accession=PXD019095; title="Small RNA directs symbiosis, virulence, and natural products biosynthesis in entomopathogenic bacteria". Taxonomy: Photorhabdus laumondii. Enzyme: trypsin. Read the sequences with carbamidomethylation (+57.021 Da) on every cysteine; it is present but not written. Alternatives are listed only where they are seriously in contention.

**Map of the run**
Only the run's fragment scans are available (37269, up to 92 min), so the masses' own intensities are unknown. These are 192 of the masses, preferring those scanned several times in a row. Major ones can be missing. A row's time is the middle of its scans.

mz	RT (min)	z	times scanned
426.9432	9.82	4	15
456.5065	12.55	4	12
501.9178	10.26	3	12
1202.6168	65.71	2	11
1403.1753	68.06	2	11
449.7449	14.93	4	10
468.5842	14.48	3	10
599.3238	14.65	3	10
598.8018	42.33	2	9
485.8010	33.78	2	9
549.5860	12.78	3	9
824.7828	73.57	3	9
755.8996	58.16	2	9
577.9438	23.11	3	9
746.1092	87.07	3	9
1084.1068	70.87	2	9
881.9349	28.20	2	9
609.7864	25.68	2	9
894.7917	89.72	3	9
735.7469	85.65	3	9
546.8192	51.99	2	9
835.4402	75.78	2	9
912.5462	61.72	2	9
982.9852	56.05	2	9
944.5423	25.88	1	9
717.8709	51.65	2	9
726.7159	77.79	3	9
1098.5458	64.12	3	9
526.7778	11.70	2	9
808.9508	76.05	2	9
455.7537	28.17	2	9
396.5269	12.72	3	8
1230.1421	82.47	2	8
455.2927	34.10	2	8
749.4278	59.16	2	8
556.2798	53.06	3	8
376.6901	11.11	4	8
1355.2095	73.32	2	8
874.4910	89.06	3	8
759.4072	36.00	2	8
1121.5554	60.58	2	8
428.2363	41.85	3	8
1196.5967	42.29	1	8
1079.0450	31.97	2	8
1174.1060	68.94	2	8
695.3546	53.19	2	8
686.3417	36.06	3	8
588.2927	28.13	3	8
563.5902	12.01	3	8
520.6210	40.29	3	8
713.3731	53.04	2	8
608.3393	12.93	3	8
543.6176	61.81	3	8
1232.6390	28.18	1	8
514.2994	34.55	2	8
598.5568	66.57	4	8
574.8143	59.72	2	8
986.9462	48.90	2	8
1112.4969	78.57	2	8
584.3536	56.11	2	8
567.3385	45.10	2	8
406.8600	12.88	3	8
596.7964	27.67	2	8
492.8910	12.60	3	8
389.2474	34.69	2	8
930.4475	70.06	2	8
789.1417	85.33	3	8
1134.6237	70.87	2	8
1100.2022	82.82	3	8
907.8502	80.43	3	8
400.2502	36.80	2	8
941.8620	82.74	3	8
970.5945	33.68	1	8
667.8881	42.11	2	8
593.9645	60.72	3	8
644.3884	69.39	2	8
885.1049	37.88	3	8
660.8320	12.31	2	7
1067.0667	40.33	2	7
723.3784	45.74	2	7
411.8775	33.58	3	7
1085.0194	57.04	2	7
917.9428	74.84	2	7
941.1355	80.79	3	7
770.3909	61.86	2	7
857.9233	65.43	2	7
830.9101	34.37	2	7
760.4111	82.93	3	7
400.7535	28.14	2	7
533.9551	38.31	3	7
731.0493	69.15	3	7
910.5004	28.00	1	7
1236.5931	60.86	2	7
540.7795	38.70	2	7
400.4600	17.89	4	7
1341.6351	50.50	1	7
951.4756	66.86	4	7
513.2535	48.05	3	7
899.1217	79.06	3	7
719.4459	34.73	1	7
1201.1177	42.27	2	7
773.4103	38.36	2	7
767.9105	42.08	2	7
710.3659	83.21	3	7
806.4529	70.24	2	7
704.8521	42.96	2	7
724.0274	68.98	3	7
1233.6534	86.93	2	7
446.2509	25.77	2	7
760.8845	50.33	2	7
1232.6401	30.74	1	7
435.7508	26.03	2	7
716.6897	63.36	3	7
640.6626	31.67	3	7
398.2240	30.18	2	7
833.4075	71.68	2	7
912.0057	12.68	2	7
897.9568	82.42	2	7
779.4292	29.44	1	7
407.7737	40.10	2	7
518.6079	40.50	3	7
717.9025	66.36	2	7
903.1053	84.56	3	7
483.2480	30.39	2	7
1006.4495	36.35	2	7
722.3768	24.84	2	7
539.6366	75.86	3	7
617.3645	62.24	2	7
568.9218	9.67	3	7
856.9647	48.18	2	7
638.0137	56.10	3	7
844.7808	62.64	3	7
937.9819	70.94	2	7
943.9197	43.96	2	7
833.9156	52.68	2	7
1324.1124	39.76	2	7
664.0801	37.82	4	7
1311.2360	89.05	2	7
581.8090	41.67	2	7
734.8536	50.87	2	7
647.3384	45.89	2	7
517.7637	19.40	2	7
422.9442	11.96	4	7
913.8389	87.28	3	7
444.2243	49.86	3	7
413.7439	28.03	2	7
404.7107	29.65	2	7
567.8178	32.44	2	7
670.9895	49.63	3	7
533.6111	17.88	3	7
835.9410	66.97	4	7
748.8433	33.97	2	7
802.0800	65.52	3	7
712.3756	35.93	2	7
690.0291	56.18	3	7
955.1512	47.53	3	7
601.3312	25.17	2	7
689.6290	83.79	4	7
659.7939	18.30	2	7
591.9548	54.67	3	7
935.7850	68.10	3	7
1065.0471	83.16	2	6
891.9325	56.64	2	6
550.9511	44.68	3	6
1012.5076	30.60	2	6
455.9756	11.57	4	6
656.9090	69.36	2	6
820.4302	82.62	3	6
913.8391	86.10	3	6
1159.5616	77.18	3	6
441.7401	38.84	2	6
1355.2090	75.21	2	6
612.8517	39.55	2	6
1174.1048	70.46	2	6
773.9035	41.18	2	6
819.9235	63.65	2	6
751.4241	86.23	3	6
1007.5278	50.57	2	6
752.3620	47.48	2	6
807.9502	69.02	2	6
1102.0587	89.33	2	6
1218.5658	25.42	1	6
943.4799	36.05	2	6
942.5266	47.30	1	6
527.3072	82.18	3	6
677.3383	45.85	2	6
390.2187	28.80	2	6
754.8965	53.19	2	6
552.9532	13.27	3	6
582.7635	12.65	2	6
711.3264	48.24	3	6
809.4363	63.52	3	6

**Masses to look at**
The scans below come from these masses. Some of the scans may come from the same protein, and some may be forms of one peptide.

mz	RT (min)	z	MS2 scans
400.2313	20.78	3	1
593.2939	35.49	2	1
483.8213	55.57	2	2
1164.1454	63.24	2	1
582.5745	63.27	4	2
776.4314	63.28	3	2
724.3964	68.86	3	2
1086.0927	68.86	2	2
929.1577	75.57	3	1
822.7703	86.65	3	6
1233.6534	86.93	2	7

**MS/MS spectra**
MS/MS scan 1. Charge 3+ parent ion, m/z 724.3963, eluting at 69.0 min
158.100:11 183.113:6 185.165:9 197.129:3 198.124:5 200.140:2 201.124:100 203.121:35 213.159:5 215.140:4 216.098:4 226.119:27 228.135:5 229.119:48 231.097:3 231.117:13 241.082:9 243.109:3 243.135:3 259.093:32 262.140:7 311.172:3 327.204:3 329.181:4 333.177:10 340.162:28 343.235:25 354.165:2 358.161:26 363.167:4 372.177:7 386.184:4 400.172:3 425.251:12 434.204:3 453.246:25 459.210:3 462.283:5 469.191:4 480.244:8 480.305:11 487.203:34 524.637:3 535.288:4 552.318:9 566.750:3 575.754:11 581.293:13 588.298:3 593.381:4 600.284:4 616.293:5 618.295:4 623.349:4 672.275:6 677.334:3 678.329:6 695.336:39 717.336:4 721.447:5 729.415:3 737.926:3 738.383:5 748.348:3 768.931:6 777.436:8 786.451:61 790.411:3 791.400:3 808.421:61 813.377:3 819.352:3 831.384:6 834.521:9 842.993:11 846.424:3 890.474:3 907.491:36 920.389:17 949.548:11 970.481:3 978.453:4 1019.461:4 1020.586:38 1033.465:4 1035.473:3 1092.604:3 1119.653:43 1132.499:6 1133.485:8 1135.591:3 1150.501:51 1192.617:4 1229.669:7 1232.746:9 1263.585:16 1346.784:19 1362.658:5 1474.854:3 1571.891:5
Likeliest peptide: DLEEIPQNIVADLQIHPVK - 99%
Protein: Lon protease (lon, A0A6L9JIZ3)
Peak identities: 201.124 a2, 786.451 y14^2, 229.119 b2, 1119.653 y10, 1020.586 y9, 487.203 b4, 259.093 int. EE, 340.162 int. PQN, 226.119 int. PQ, 358.161 b3, 453.246 int. IPQN, 343.235 y3, 1346.784 y12, 842.993 y15^2, 949.548 y8, 185.165 int. IV-28, 552.318 int. PQNIV, 834.521 y7, 241.082 int. EE-18, 1232.746 y11, 777.436 y14-18^2, 372.177 int. LEE, 721.447 y6, 198.124 int. PQ-28, 462.283 y4-18, 228.135 int. NI, 1571.891 y14, 213.159 int. IV, 215.140 int. LE-28, 600.284 b5, 469.191 b4-18, 593.381 y5, 623.349 int. PQNIVA, 459.210 a4, 231.097 int. EE-28, 327.204 int. NIV, 729.415 y13-17^2, 1474.854 y13, 243.135 int. LE, 197.129 int. PV, 737.926 y13^2, 243.109 int. QN, 354.165 int. LEE-18, 200.140 int. NI-28
Likely interfering peptide: MVTFHTNFGDIVINTFADK, charge 3, m/z 724.03; its peaks: 231.117 b2, 262.140 y2, 333.177 y3, 480.244 y4, 581.293 y5, 616.293 b5, 695.336 y6, 717.336 b6, 808.421 y7, 831.384 b7, 907.491 y8, 978.453 b8, 1035.473 b9, 1135.591 y10, 1150.501 b10, 1192.617 y11, 1263.585 b11, 1362.658 b12

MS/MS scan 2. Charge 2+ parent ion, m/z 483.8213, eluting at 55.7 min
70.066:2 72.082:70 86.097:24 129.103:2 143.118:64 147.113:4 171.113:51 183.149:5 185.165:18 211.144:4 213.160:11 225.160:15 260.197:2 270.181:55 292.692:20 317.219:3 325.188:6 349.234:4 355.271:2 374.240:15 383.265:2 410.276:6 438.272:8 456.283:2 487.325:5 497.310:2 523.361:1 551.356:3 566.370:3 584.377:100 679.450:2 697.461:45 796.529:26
Likeliest peptide: GLVLPIGGLK - 99%
Protein: Lon protease (lon, A0A6L9JIZ3)
Peak identities: 584.377 y6, 72.082 Imm-V, 143.118 a2, 270.181 b3, 171.113 b2, 697.461 y7, 796.529 y8, 86.097 Imm-L/I, 292.692 y6^2, 185.165 int. LV-28, 374.240 y4, 213.160 int. LV, 438.272 int. PIGGL, 325.188 int. PIGG, 183.149 int. LP-28, 487.325 y5, 349.234 y7^2, 211.144 int. LP, 147.113 y1, 317.219 y3, 70.066 Imm-P, 383.265 b4, 129.103 y1-18, 355.271 a4, 260.197 y2

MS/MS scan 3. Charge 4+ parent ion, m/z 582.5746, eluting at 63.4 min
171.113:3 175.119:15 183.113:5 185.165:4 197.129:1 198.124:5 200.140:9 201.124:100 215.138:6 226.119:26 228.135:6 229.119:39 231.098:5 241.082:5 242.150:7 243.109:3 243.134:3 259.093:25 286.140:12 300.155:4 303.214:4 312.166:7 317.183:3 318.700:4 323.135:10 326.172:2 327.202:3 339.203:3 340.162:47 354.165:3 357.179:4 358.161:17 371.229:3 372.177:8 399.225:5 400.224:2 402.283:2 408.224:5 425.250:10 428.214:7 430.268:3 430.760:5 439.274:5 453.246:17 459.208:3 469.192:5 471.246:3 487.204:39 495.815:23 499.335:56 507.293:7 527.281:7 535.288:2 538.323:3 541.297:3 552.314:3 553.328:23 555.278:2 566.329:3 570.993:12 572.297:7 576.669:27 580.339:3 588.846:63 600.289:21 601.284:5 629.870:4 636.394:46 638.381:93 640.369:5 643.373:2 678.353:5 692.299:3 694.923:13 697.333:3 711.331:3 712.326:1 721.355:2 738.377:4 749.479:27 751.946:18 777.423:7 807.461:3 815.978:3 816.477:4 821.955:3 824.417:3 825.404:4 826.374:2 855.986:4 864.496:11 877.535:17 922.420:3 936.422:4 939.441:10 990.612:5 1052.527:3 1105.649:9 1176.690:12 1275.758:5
Compared with scan 1, the neutral mass is about 156.10 Da heavier. Recurring here: scan 1's b2, b3, b4 and b5. Moved by the same mass: that scan's y3 to 499.335 (y4 here), y5 to 749.479 (y6 here), y6 to 877.535 (y7 here), y8 to 1105.649 (y9 here), y9 to 1176.690 (y10 here).
Likeliest peptide: DLEEIPQNIVADLQIHPVKR - 99%
Protein: Lon protease (lon, A0A6L9JIZ3)
Peak identities: 201.124 a2, 638.381 y11^2, 588.846 y10^2, 499.335 y4, 340.162 int. PQN, 636.394 y5, 487.204 b4, 229.119 b2, 749.479 y6, 576.669 y15^3, 226.119 int. PQ, 259.093 int. EE, 553.328 y9^2, 495.815 y8^2, 600.289 b5, 751.946 y13^2, 453.246 int. IPQN, 358.161 b3, 877.535 y7, 175.119 y1, 694.923 y12^2, 1176.690 y10, 286.140 int. VAD, 864.496 y15^2, 939.441 b8, 200.140 int. NI-28, 1105.649 y9, 372.177 int. LEE, 572.297 a5, 428.214 int. ADLQ, 242.150 int. LQ, 228.135 int. NI, 215.138 int. LE-28, 469.192 b4-18, 241.082 int. EE-18, 601.284 b5 M+1, 1275.758 y11, 439.274 y7^2, 430.760 y7-17^2, 231.098 int. EE-28, 399.225 int. IVAD, 198.124 int. PQ-28, 300.155 int. ADL, 816.477 y14^2 M+1, 357.179 int. DLQ, 855.986 y15-17^2, 318.700 y5^2, 303.214 y2, 629.870 y11-17^2, 825.404 b7, 580.339 y10-17^2, 552.314 int. PQNIV, 354.165 int. LEE-18, 243.109 int. QN, 815.978 y14^2, 171.113 int. VA, 327.202 int. NIV, 243.134 int. LE, 807.461 y14-17^2, 1052.527 b9, 459.208 a4, 922.420 b8-17, 339.203 int. IPQ, 402.283 y3, 400.224 int. IVAD M+1, 197.129 int. PV

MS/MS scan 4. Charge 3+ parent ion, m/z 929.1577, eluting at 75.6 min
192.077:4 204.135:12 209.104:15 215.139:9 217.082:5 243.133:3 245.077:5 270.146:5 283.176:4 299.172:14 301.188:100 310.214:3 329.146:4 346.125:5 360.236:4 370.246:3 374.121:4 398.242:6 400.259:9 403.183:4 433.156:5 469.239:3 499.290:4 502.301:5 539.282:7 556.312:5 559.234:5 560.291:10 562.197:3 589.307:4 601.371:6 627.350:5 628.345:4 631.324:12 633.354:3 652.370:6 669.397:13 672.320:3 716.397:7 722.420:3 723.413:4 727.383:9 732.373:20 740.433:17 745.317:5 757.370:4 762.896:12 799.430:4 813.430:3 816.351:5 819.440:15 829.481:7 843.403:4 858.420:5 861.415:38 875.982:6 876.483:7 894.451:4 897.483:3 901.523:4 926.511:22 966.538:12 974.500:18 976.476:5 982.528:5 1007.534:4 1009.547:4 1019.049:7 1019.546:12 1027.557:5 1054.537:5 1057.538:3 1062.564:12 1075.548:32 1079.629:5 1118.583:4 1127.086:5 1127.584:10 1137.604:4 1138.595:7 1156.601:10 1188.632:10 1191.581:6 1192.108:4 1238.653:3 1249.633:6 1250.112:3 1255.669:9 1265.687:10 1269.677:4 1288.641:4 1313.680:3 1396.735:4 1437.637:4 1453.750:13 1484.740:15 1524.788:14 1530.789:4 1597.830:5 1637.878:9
Likeliest peptide: IGQVTGLAWTEVGGDLLTIETACVPGK - 99%
Protein: Lon protease (lon, A0A6L9JIZ3)
Peak identities: 301.188 y3, 861.415 y8, 1075.548 y10, 926.511 b9, 732.373 y7, 974.500 y9, 740.433 b8, 1484.740 b15, 299.172 b3, 669.397 b7, 631.324 y6, 204.135 y2, 1188.632 y11, 560.291 y5, 1156.601 b11, 1255.669 b12, 400.259 y4, 215.139 int. LT, 539.282 b6-17, 1138.595 b11-18, 652.370 b7-17, 398.242 b4, 556.312 b6, 1027.557 b10, 1597.830 b16, 329.146 int. VGGD, 1009.547 b10-18, 1530.789 y15, 499.290 b5, 723.413 b8-17, 843.403 y8-18, 283.176 y3-18, 243.133 int. IE, 370.246 a4, 1057.538 y10-18, 1238.653 b12-17, 722.420 b8-18
Likely interfering peptide: VSTDEESGQTIIAGMGELHLDVLVDR, charge 3, m/z 928.80; its peaks: 403.183 b4, 502.301 y4, 601.371 y5, 716.397 y6, 829.481 y7, 966.538 y8, 1079.629 y9, 1265.687 y11, 1396.735 y12, 1453.750 y13, 1524.788 y14, 1637.878 y15

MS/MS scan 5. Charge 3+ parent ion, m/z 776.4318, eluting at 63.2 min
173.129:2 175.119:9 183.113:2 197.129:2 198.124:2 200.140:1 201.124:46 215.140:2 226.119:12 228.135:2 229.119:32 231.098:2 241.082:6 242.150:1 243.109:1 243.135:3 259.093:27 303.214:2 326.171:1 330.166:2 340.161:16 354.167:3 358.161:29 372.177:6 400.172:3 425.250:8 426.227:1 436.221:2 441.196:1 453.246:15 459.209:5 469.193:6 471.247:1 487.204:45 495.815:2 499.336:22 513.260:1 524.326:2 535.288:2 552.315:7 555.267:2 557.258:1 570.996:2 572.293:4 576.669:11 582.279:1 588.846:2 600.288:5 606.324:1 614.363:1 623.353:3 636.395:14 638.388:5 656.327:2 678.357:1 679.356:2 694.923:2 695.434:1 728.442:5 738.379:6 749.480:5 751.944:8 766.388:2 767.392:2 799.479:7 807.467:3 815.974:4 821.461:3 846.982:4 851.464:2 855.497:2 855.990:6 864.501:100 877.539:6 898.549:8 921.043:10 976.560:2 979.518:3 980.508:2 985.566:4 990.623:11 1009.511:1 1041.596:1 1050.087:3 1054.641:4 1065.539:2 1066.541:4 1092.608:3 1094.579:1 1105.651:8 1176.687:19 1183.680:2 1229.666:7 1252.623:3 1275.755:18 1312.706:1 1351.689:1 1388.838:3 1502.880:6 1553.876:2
Same neutral mass as scan 3, in a different charge state and at about the same time. Recurring here: scan 3's y10, y10^2, y11, y11^2, y12^2, y13^2, y14^2 and y15^2.
Likeliest peptide: DLEEIPQNIVADLQIHPVKR - 99%
Protein: Lon protease (lon, A0A6L9JIZ3)
Peak identities: 864.501 y15^2, 201.124 a2, 487.204 b4, 229.119 b2, 358.161 b3, 259.093 int. EE, 499.336 y4, 1176.687 y10, 1275.755 y11, 340.161 int. PQN, 453.246 int. IPQN, 636.395 y5, 226.119 int. PQ, 990.623 y8, 921.043 y16^2, 175.119 y1, 1105.651 y9, 751.944 y13^2, 552.315 int. PQNIV, 877.539 y7, 372.177 int. LEE, 1502.880 y13, 855.990 y15-17^2, 241.082 int. EE-18, 469.193 b4-18, 749.480 y6, 459.209 a4, 600.288 b5, 638.388 y11^2, 815.974 y14^2, 985.566 y17^2, 572.293 a5, 1050.087 y18^2, 1388.838 y12, 243.135 int. LE, 623.353 int. PQNIVA, 807.467 y14-17^2, 354.167 int. LEE-18, 215.140 int. LE-28, 197.129 int. PV, 588.846 y10^2, 198.124 int. PQ-28, 855.497 y15-18^2, 694.923 y12^2, 231.098 int. EE-28, 330.166 a3, 303.214 y2, 495.815 y8^2, 228.135 int. NI, 976.560 y17-18^2, 695.434 y12^2 M+1, 582.279 b5-18, 242.150 int. LQ, 200.140 int. NI-28, 243.109 int. QN

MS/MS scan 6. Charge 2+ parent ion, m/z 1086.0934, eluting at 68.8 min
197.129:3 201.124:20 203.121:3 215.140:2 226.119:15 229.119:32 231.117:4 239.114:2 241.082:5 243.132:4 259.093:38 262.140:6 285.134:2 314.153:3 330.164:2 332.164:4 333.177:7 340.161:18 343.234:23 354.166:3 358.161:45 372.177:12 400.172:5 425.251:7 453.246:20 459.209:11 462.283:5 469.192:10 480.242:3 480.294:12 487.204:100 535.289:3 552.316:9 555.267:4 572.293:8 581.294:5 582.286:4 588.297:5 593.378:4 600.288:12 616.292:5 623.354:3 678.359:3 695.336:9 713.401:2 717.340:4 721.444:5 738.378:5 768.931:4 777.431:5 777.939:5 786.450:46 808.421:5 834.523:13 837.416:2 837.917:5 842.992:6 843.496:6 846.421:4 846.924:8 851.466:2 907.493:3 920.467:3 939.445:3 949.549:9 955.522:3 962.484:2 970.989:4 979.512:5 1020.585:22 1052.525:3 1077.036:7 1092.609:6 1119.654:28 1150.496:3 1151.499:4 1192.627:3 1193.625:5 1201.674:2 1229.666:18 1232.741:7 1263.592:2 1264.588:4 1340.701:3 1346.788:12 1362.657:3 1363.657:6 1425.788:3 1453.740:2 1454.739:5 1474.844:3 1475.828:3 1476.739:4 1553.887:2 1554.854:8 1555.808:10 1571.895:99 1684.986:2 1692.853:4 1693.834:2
The same neutral mass as scan 1, in a different charge state and at about the same time. Shared peaks include scan 1's y9, y10, y11, y12, y13, y14, y14^2 and y15^2.
Likeliest peptide: DLEEIPQNIVADLQIHPVK - 99%
Protein: Lon protease (lon, A0A6L9JIZ3)
Peak identities: 487.204 b4, 1571.895 y14, 786.450 y14^2, 358.161 b3, 259.093 int. EE, 229.119 b2, 1119.654 y10, 343.234 y3, 1020.585 y9, 201.124 a2, 453.246 int. IPQN, 340.161 int. PQN, 226.119 int. PQ, 834.523 y7, 1346.788 y12, 600.288 b5, 372.177 int. LEE, 480.294 y4, 459.209 a4, 469.192 b4-18, 949.549 y8, 552.316 int. PQNIV, 572.293 a5, 1554.854 y14-17, 1232.741 y11, 843.496 y15^2 M+1, 842.992 y15^2, 721.444 y6, 777.939 y14-17^2, 462.283 y4-18, 241.082 int. EE-18, 593.378 y5, 243.132 int. LE, 1475.828 y13 M+1, 197.129 int. PV, 623.354 int. PQNIVA, 1474.844 y13, 1052.525 b9, 354.166 int. LEE-18, 939.445 b8, 1553.887 y14-18, 1684.986 y15, 215.140 int. LE-28, 330.164 a3
Likely interfering peptide: MVTFHTNFGDIVINTFADK, charge 2, m/z 1085.54; its peaks: 231.117 b2, 262.140 y2, 332.164 b3, 333.177 y3, 480.242 y4, 581.294 y5, 616.292 b5, 695.336 y6, 717.340 b6, 808.421 y7, 907.493 y8, 1150.496 b10, 1192.627 y11, 1263.592 b11, 1362.657 b12, 1453.740 y13

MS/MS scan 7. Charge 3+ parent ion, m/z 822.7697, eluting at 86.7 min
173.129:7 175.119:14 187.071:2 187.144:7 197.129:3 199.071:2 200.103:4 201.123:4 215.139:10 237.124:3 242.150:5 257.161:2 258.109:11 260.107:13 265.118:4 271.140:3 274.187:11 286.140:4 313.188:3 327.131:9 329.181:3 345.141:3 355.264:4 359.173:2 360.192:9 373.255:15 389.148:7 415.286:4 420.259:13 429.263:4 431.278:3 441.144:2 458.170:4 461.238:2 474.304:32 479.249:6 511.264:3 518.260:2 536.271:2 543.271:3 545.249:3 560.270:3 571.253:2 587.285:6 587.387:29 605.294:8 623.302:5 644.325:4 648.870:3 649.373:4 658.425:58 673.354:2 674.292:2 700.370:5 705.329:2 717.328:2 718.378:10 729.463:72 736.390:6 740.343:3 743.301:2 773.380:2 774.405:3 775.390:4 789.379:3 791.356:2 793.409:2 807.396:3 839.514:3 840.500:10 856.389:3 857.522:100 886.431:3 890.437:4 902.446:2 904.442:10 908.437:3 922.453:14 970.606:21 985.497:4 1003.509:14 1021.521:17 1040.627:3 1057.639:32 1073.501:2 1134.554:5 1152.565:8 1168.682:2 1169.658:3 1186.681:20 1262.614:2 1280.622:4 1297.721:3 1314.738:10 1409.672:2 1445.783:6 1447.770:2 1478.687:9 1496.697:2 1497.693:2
Likeliest peptide: LTYTGSLGEVMQESIQAALTVVR - 99%
Protein: Lon protease (lon, A0A6L9JIZ3)
Peak identities: 857.522 y8, 729.463 y7, 658.425 y6, 474.304 y4, 1057.639 y10, 587.387 y5, 970.606 y9, 1186.681 y11, 1021.521 b10, 373.255 y3, 175.119 y1, 1003.509 b10-18, 922.453 b9, 420.259 y8-18^2, 260.107 int. MQ, 274.187 y2, 258.109 int. QE, 718.378 b7-18, 215.139 b2, 904.442 b9-18, 1314.738 y12, 840.500 y8-17, 327.131 int. QES-18, 1478.687 b14-18, 360.192 b3-18, 605.294 b6-18, 1152.565 b11, 187.144 a2, 173.129 int. SL-28, 389.148 int. MQE, 479.249 b4, 736.390 b7, 1445.783 y13, 1134.554 b11-18, 242.150 int. IQ, 623.302 b6, 201.123 int. SL, 265.118 int. TY, 1280.622 b12, 200.103 int. QA, 649.373 y12-18^2 M+1, 429.263 y8^2, 286.140 int. GEV, 345.141 int. QES, 839.514 y8-18, 237.124 int. TY-28, 648.870 y12-18^2, 197.129 b2-18, 1297.721 y12-17, 329.181 int. SIQ, 1169.658 y11-17, 313.188 int. IQA, 271.140 int. QAA, 187.071 int. GE, 1496.697 b14, 1497.693 b14 M+1, 1262.614 b12-18, 1409.672 b13, 257.161 y2-17, 359.173 int. VMQ, 461.238 b4-18, 793.409 b8, 536.271 b5, 518.260 b5-18

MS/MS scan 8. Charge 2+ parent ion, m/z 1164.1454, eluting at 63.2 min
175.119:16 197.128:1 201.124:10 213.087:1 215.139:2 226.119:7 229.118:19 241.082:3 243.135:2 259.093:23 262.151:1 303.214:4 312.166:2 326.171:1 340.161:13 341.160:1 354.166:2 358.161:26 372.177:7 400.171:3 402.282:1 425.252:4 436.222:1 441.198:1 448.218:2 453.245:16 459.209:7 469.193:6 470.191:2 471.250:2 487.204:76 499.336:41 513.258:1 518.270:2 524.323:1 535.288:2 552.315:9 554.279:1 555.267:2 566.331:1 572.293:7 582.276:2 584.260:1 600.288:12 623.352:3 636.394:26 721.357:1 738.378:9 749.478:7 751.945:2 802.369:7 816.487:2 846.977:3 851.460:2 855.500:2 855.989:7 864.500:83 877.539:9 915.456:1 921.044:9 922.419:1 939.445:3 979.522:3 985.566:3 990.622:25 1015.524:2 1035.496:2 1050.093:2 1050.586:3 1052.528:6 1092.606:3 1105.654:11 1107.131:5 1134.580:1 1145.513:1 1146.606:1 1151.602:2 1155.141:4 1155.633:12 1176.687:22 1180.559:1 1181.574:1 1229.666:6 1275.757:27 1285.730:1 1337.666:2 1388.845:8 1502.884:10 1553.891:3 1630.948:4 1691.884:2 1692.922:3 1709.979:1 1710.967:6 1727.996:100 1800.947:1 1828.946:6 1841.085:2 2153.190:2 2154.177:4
Same neutral mass as scan 5, at another charge and at about the same time. The peaks in common include scan 5's y11, y12, y13, y13^2, y15^2, y16^2, y17^2 and y18^2.
Likeliest peptide: DLEEIPQNIVADLQIHPVKR - 99%
Protein: Lon protease (lon, A0A6L9JIZ3)
Peak identities: 1727.996 y15, 864.500 y15^2, 487.204 b4, 499.336 y4, 1275.757 y11, 358.161 b3, 636.394 y5, 990.622 y8, 259.093 int. EE, 1176.687 y10, 229.118 b2, 175.119 y1, 453.245 int. IPQN, 340.161 int. PQN, 1155.633 prec-17^2, 600.288 b5, 1105.654 y9, 201.124 a2, 1502.884 y13, 921.044 y16^2, 552.315 int. PQNIV, 877.539 y7, 1388.845 y12, 372.177 int. LEE, 226.119 int. PQ, 749.478 y6, 459.209 a4, 855.989 y15-17^2, 572.293 a5, 1828.946 b16, 1710.967 y15-17, 1052.528 b9, 469.193 b4-18, 303.214 y2, 1155.141 prec-18^2, 1630.948 y14, 985.566 y17^2, 623.352 int. PQNIVA, 1050.586 y18^2 M+1, 939.445 b8, 241.082 int. EE-18, 751.945 y13^2, 1151.602 b10, 243.135 int. LE, 1841.085 y16, 582.276 b5-18, 354.166 int. LEE-18, 1050.093 y18^2, 1691.884 b15, 1337.666 b12, 855.500 y15-18^2, 1035.496 b9-17, 470.191 b4-18 M+1, 215.139 int. LE-28, 341.160 int. PQN M+1, 1709.979 y15-18, 922.419 b8-17, 197.128 int. PV, 1800.947 a16, 402.282 y3, 1134.580 b10-17
Likely interfering peptide: IGINYDGWGTYFEDPDEQDEDDLPEQGESR, charge 3, m/z 1163.82; its peaks: 262.151 y2, 448.218 y4, 802.369 y7, 915.456 y8, 1145.513 y10

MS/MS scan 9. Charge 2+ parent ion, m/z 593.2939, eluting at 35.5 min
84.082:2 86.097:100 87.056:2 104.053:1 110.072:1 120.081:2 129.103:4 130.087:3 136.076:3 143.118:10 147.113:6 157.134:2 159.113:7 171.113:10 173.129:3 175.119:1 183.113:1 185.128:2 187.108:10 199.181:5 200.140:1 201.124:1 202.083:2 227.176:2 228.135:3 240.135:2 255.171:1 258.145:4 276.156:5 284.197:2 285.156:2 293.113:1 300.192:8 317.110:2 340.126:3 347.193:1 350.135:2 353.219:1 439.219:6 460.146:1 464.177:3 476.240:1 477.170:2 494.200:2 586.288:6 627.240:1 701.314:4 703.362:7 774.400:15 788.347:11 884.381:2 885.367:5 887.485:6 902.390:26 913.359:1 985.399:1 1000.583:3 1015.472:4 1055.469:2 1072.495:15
Likeliest peptide: LGINSDFYEK - 99%
Protein: Lon protease (lon, A0A6L9JIZ3)
Peak identities: 86.097 Imm-L/I, 902.390 y7, 1072.495 y9, 788.347 y6, 171.113 b2, 143.118 a2, 586.288 y4, 147.113 y1, 439.219 y3, 276.156 y2, 885.367 y7-17, 701.314 y5, 1015.472 y8, 129.103 y1-18, 258.145 y2-18, 228.135 int. IN, 136.076 Imm-Y, 130.087 y1-17, 464.177 int. NSDF, 1055.469 y9-17, 202.083 int. NS, 120.081 Imm-F, 350.135 int. SDF, 317.110 int. NSD, 84.082 Imm-K-17, 284.197 b3, 884.381 y7-18, 285.156 int. GIN, 87.056 Imm-N, 200.140 int. IN-28, 293.113 int. YE
Likely interfering peptide: SVLIAGGIEAEK, charge 2, m/z 593.84; its peaks: 187.108 b2, 300.192 b3, 347.193 y3, 476.240 y4, 703.362 y7, 774.400 y8, 887.485 y9

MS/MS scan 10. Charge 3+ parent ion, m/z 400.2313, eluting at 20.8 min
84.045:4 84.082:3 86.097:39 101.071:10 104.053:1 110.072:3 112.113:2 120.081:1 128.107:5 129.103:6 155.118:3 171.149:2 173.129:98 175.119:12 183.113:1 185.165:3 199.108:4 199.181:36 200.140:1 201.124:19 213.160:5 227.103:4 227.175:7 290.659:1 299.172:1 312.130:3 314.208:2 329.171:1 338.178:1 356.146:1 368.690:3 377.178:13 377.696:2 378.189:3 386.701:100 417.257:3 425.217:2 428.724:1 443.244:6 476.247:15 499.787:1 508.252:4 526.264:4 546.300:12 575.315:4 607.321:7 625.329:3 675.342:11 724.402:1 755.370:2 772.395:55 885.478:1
Likeliest peptide: TVLIPEENKR - 99%
Protein: Lon protease (lon, A0A6L9JIZ3)
Peak identities: 386.701 y6^2, 173.129 a2, 772.395 y6, 86.097 Imm-L/I, 199.181 int. LI-28, 201.124 b2, 175.119 y1, 546.300 y4, 675.342 y5, 227.175 int. LI, 443.244 y7^2, 213.160 int. VL, 199.108 int. PE-28, 227.103 int. PE, 84.045 Imm-E-18, 378.189 y6-17^2, 185.165 int. VL-28, 417.257 y3, 84.082 Imm-K-17, 377.696 y6-18^2, 755.370 y6-17, 314.208 b3, 183.113 b2-18, 356.146 int. PEE, 338.178 y5^2, 499.787 y8^2, 329.171 y5-18^2, 885.478 y7
Likely interfering peptide: SSHITVVVSDR, charge 3, m/z 400.55; its peaks: 312.130 b3, 377.178 y3, 425.217 b4, 476.247 y4, 526.264 b5, 575.315 y5, 625.329 b6, 724.402 b7

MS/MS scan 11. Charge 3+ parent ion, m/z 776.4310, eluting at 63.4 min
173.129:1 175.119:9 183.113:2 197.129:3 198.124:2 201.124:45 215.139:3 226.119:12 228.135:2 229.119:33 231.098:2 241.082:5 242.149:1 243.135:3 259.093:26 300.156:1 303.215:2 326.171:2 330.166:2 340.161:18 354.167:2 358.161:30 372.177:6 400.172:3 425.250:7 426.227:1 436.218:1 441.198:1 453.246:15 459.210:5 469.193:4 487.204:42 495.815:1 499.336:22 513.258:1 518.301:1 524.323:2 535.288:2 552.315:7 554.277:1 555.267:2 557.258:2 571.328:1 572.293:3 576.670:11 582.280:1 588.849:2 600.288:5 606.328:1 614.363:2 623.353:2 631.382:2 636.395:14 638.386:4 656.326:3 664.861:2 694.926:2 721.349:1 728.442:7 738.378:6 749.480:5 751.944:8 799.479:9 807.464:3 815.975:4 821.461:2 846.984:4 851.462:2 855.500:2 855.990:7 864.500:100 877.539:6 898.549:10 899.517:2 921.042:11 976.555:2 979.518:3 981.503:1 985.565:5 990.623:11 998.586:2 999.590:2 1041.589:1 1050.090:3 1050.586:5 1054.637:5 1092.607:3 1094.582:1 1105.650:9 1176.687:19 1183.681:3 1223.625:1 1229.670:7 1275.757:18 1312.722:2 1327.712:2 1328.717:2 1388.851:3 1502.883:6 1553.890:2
Same neutral mass as scan 3, at another charge and at about the same time. Recurring here: scan 3's y10, y10^2, y11, y11^2, y12^2, y13^2, y14^2 and y15^2.
Likeliest peptide: DLEEIPQNIVADLQIHPVKR - 99%
Protein: Lon protease (lon, A0A6L9JIZ3)
Peak identities: 864.500 y15^2, 201.124 a2, 487.204 b4, 229.119 b2, 358.161 b3, 259.093 int. EE, 499.336 y4, 1176.687 y10, 1275.757 y11, 340.161 int. PQN, 453.246 int. IPQN, 636.395 y5, 226.119 int. PQ, 990.623 y8, 921.042 y16^2, 175.119 y1, 1105.650 y9, 751.944 y13^2, 552.315 int. PQNIV, 855.990 y15-17^2, 1502.883 y13, 372.177 int. LEE, 877.539 y7, 749.480 y6, 459.210 a4, 1050.586 y18^2 M+1, 241.082 int. EE-18, 985.565 y17^2, 600.288 b5, 638.386 y11^2, 469.193 b4-18, 815.975 y14^2, 1050.090 y18^2, 1388.851 y12, 243.135 int. LE, 572.293 a5, 807.464 y14-17^2, 197.129 int. PV, 215.139 int. LE-28, 623.353 int. PQNIVA, 303.215 y2, 198.124 int. PQ-28, 855.500 y15-18^2, 330.166 a3, 231.098 int. EE-28, 588.849 y10^2, 694.926 y12^2, 354.167 int. LEE-18, 228.135 int. NI, 976.555 y17-18^2, 300.156 int. ADL, 582.280 b5-18, 495.815 y8^2, 242.149 int. LQ

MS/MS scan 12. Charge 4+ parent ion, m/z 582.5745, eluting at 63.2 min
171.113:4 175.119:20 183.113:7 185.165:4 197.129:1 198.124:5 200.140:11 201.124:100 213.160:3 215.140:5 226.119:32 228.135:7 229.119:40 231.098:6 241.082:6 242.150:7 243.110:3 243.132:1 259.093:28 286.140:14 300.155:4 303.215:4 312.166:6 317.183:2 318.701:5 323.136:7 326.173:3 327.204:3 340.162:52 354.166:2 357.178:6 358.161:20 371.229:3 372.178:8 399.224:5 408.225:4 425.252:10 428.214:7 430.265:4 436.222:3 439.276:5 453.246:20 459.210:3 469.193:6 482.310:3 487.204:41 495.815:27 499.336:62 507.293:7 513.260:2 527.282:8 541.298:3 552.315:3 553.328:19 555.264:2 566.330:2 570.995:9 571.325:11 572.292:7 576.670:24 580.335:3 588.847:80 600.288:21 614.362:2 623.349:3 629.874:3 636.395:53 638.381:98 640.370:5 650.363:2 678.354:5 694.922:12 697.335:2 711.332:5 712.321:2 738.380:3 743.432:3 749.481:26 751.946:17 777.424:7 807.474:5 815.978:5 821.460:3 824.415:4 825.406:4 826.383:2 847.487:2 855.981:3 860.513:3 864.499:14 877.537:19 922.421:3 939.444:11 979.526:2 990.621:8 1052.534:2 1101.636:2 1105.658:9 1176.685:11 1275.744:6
Same precursor as scan 3 and at about the same time. Shared peaks include that scan's y10^2, y11, y11^2, y12^2, y13^2, y14^2, y15^2 and y15^3.
Likeliest peptide: DLEEIPQNIVADLQIHPVKR - 99%
Protein: Lon protease (lon, A0A6L9JIZ3)
Peak identities: 201.124 a2, 638.381 y11^2, 588.847 y10^2, 499.336 y4, 636.395 y5, 340.162 int. PQN, 487.204 b4, 229.119 b2, 226.119 int. PQ, 259.093 int. EE, 495.815 y8^2, 749.481 y6, 576.670 y15^3, 600.288 b5, 453.246 int. IPQN, 358.161 b3, 175.119 y1, 553.328 y9^2, 877.537 y7, 751.946 y13^2, 286.140 int. VAD, 864.499 y15^2, 694.922 y12^2, 1176.685 y10, 939.444 b8, 200.140 int. NI-28, 1105.658 y9, 372.178 int. LEE, 990.621 y8, 428.214 int. ADLQ, 242.150 int. LQ, 228.135 int. NI, 572.292 a5, 357.178 int. DLQ, 1275.744 y11, 241.082 int. EE-18, 231.098 int. EE-28, 469.193 b4-18, 215.140 int. LE-28, 318.701 y5^2, 399.224 int. IVAD, 198.124 int. PQ-28, 439.276 y7^2, 815.978 y14^2, 171.113 int. VA, 825.406 b7, 300.155 int. ADL, 303.215 y2, 185.165 int. IV-28, 213.160 int. IV, 855.981 y15-17^2, 860.513 y7-17, 743.432 y13-17^2, 459.210 a4, 243.110 int. QN, 552.315 int. PQNIV, 629.874 y11-17^2, 580.335 y10-17^2, 482.310 y4-17, 922.421 b8-17, 327.204 int. NIV, 623.349 int. PQNIVA, 1052.534 b9, 614.362 y16^3, 354.166 int. LEE-18, 697.335 b6, 243.132 int. LE, 197.129 int. PV

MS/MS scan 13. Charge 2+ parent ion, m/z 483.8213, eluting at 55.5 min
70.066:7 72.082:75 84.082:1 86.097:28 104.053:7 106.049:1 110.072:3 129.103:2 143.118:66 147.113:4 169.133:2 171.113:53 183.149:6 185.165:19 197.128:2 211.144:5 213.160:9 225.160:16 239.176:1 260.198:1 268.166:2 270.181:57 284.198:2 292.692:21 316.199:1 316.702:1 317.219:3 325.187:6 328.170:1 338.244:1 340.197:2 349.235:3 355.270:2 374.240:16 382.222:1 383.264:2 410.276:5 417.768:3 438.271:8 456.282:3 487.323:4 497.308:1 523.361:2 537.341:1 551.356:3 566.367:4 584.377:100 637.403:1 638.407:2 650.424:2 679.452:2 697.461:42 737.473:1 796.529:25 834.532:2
The same precursor as scan 2 and at about the same time. Shared peaks include scan 2's y3, y4, y5, y6, y6^2, y7, y7^2 and y8.
Likeliest peptide: GLVLPIGGLK - 99%
Protein: Lon protease (lon, A0A6L9JIZ3)
Peak identities: 584.377 y6, 72.082 Imm-V, 143.118 a2, 270.181 b3, 171.113 b2, 697.461 y7, 86.097 Imm-L/I, 796.529 y8, 292.692 y6^2, 185.165 int. LV-28, 374.240 y4, 213.160 int. LV, 438.271 int. PIGGL, 70.066 Imm-P, 325.187 int. PIGG, 183.149 int. LP-28, 211.144 int. LP, 487.323 y5, 147.113 y1, 317.219 y3, 349.235 y7^2, 383.264 b4, 129.103 y1-18, 355.270 a4, 268.166 int. PIG, 650.424 b7, 260.198 y2, 84.082 Imm-K-17

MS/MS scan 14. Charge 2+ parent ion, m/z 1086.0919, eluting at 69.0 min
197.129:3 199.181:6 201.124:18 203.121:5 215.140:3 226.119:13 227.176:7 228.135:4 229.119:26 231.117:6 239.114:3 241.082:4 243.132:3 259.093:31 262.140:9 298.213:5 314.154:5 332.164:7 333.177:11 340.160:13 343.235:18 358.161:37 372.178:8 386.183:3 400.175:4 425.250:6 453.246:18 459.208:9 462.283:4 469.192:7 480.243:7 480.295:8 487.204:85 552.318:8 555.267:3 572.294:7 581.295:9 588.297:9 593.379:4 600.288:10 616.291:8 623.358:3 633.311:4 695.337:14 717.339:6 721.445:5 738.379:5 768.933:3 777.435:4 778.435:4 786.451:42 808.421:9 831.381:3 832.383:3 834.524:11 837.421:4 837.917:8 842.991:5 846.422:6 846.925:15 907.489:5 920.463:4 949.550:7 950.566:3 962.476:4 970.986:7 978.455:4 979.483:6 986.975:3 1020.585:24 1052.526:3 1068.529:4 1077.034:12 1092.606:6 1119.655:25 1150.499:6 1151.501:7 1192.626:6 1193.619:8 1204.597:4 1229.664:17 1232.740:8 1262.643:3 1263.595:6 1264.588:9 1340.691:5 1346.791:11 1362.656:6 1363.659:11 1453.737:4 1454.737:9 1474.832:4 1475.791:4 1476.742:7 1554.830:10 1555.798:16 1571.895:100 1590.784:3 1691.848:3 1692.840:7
Same neutral mass as scan 1, at another charge and at about the same time. Recurring here: that scan's y9, y10, y11, y12, y13, y14, y14^2 and y15^2.
Likeliest peptide: DLEEIPQNIVADLQIHPVK - 99%
Protein: Lon protease (lon, A0A6L9JIZ3)
Peak identities: 1571.895 y14, 487.204 b4, 786.451 y14^2, 358.161 b3, 259.093 int. EE, 229.119 b2, 1119.655 y10, 1020.585 y9, 343.235 y3, 453.246 int. IPQN, 201.124 a2, 340.160 int. PQN, 226.119 int. PQ, 1346.791 y12, 834.524 y7, 600.288 b5, 459.208 a4, 480.295 y4, 372.178 int. LEE, 1232.740 y11, 552.318 int. PQNIV, 469.192 b4-18, 949.550 y8, 572.294 a5, 721.445 y6, 842.991 y15^2, 462.283 y4-18, 1474.832 y13, 241.082 int. EE-18, 593.379 y5, 228.135 int. NI, 1052.526 b9, 950.566 y8 M+1, 243.132 int. LE, 623.358 int. PQNIVA, 197.129 int. PV, 215.140 int. LE-28
Likely interfering peptide: MVTFHTNFGDIVINTFADK, charge 2, m/z 1085.54; its peaks: 231.117 b2, 262.140 y2, 332.164 b3, 333.177 y3, 480.243 y4, 581.295 y5, 616.291 b5, 695.337 y6, 717.339 b6, 808.421 y7, 831.381 b7, 907.489 y8, 978.455 b8, 1150.499 b10, 1192.626 y11, 1263.595 b11, 1362.656 b12, 1453.737 y13, 1691.848 y15

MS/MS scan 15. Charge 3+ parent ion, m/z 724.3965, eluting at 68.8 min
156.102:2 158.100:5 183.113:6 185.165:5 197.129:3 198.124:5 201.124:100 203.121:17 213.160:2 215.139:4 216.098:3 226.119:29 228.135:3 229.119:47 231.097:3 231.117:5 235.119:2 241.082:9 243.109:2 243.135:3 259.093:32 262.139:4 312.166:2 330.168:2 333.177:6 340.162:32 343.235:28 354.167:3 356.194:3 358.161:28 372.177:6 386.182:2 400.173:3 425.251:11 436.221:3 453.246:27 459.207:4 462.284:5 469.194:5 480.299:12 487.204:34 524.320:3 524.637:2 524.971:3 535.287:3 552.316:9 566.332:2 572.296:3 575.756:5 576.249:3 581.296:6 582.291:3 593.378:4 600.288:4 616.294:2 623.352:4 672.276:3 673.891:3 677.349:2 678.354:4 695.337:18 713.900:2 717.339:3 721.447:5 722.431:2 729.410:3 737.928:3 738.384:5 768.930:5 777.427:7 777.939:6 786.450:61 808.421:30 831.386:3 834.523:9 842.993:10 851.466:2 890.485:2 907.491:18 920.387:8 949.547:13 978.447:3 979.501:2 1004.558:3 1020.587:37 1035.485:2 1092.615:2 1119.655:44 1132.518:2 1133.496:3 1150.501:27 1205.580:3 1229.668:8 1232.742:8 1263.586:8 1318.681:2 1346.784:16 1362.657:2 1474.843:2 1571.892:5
Same precursor as scan 1 and at about the same time. Recurring here: scan 1's y10, y11, y12, y13, y13^2, y14, y14^2 and y15^2.
Likeliest peptide: DLEEIPQNIVADLQIHPVK - 99%
Protein: Lon protease (lon, A0A6L9JIZ3)
Peak identities: 201.124 a2, 786.450 y14^2, 229.119 b2, 1119.655 y10, 1020.587 y9, 487.204 b4, 340.162 int. PQN, 259.093 int. EE, 226.119 int. PQ, 358.161 b3, 343.235 y3, 453.246 int. IPQN, 1346.784 y12, 949.547 y8, 480.299 y4, 842.993 y15^2, 834.523 y7, 552.316 int. PQNIV, 241.082 int. EE-18, 1232.742 y11, 777.939 y14-17^2, 372.177 int. LEE, 1571.892 y14, 462.284 y4-18, 185.165 int. IV-28, 469.194 b4-18, 198.124 int. PQ-28, 600.288 b5, 593.378 y5, 623.352 int. PQNIVA, 215.139 int. LE-28, 459.207 a4, 729.410 y13-17^2, 228.135 int. NI, 231.097 int. EE-28, 572.296 a5, 354.167 int. LEE-18, 673.891 y12^2, 243.135 int. LE, 197.129 int. PV, 737.928 y13^2, 356.194 int. QNI, 243.109 int. QN, 213.160 int. IV, 330.168 a3, 1474.843 y13, 235.119 int. HP
Likely interfering peptide: MVTFHTNFGDIVINTFADK, charge 3, m/z 724.03; its peaks: 231.117 b2, 262.139 y2, 333.177 y3, 581.296 y5, 616.294 b5, 695.337 y6, 717.339 b6, 808.421 y7, 831.386 b7, 907.491 y8, 978.447 b8, 1035.485 b9, 1150.501 b10, 1263.586 b11, 1362.657 b12

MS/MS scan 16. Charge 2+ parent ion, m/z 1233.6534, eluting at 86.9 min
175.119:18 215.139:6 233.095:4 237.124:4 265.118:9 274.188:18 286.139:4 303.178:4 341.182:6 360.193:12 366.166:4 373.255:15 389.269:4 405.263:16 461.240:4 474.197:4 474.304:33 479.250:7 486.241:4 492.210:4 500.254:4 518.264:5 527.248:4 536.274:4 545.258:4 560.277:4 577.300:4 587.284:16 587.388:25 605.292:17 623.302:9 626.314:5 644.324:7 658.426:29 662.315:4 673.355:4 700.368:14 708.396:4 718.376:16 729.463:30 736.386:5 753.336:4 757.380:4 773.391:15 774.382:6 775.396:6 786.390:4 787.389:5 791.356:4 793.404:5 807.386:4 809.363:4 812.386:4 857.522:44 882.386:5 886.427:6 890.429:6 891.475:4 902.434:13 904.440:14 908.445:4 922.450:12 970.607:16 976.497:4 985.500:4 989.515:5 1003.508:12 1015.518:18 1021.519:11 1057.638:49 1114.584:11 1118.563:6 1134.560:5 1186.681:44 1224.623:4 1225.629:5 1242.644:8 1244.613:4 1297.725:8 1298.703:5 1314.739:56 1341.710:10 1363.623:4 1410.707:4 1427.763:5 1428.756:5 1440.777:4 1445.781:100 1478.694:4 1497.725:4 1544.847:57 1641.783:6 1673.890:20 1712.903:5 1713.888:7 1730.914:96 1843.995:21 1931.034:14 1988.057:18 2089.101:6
The same neutral mass as scan 7, in a different charge state and at about the same time. Shared peaks include that scan's y6, y7, y8, y9, y10, y11, y12 and y13.
Likeliest peptide: LTYTGSLGEVMQESIQAALTVVR - 99%
Protein: Lon protease (lon, A0A6L9JIZ3)
Peak identities: 1445.781 y13, 1730.914 y16, 1544.847 y14, 1314.739 y12, 1057.638 y10, 1186.681 y11, 857.522 y8, 474.304 y4, 729.463 y7, 658.426 y6, 587.388 y5, 1843.995 y17, 1673.890 y15, 175.119 y1, 274.188 y2, 1988.057 y19, 605.292 b6-18, 970.607 y9, 718.376 b7-18, 373.255 y3, 904.440 b9-18, 1931.034 y18, 922.450 b9, 360.193 b3-18, 1003.508 b10-18, 1021.519 b10, 265.118 int. TY, 623.302 b6, 479.250 b4, 1713.888 y16-17, 2089.101 y20, 775.396 b8-18, 215.139 b2, 793.404 b8, 736.386 b7, 1428.756 y13-17, 1134.560 b11-18, 1427.763 y13-18, 518.264 b5-18, 1712.903 y16-18, 1478.694 b14-18, 708.396 a7, 286.139 int. GEV, 366.166 int. TYT, 237.124 int. TY-28, 461.240 b4-18, 536.274 b5

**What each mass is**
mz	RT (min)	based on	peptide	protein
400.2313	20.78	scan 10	TVLIPEENKR	lon
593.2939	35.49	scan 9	LGINSDFYEK	lon
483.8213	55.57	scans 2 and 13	GLVLPIGGLK	lon
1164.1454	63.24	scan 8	DLEEIPQNIVADLQIHPVKR	lon
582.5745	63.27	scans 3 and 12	DLEEIPQNIVADLQIHPVKR	lon
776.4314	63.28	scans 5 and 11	DLEEIPQNIVADLQIHPVKR	lon
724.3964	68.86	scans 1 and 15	DLEEIPQNIVADLQIHPVK	lon
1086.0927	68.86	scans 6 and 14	DLEEIPQNIVADLQIHPVK	lon
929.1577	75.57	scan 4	IGQVTGLAWTEVGGDLLTIETACVPGK	lon
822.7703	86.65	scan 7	LTYTGSLGEVMQESIQAALTVVR	lon
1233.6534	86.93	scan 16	LTYTGSLGEVMQESIQAALTVVR	lon

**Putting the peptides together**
- Scans 1, 2, 3, 4, 5, 6, 7, 8, 9, 10, 11, 12, 13, 14, 15 and 16: 7 peptides of Lon protease (lon, A0A6L9JIZ3). These scans cover residues 595-621, 624-646, 652-661, 711-720 and 733-762 of its 784 residues.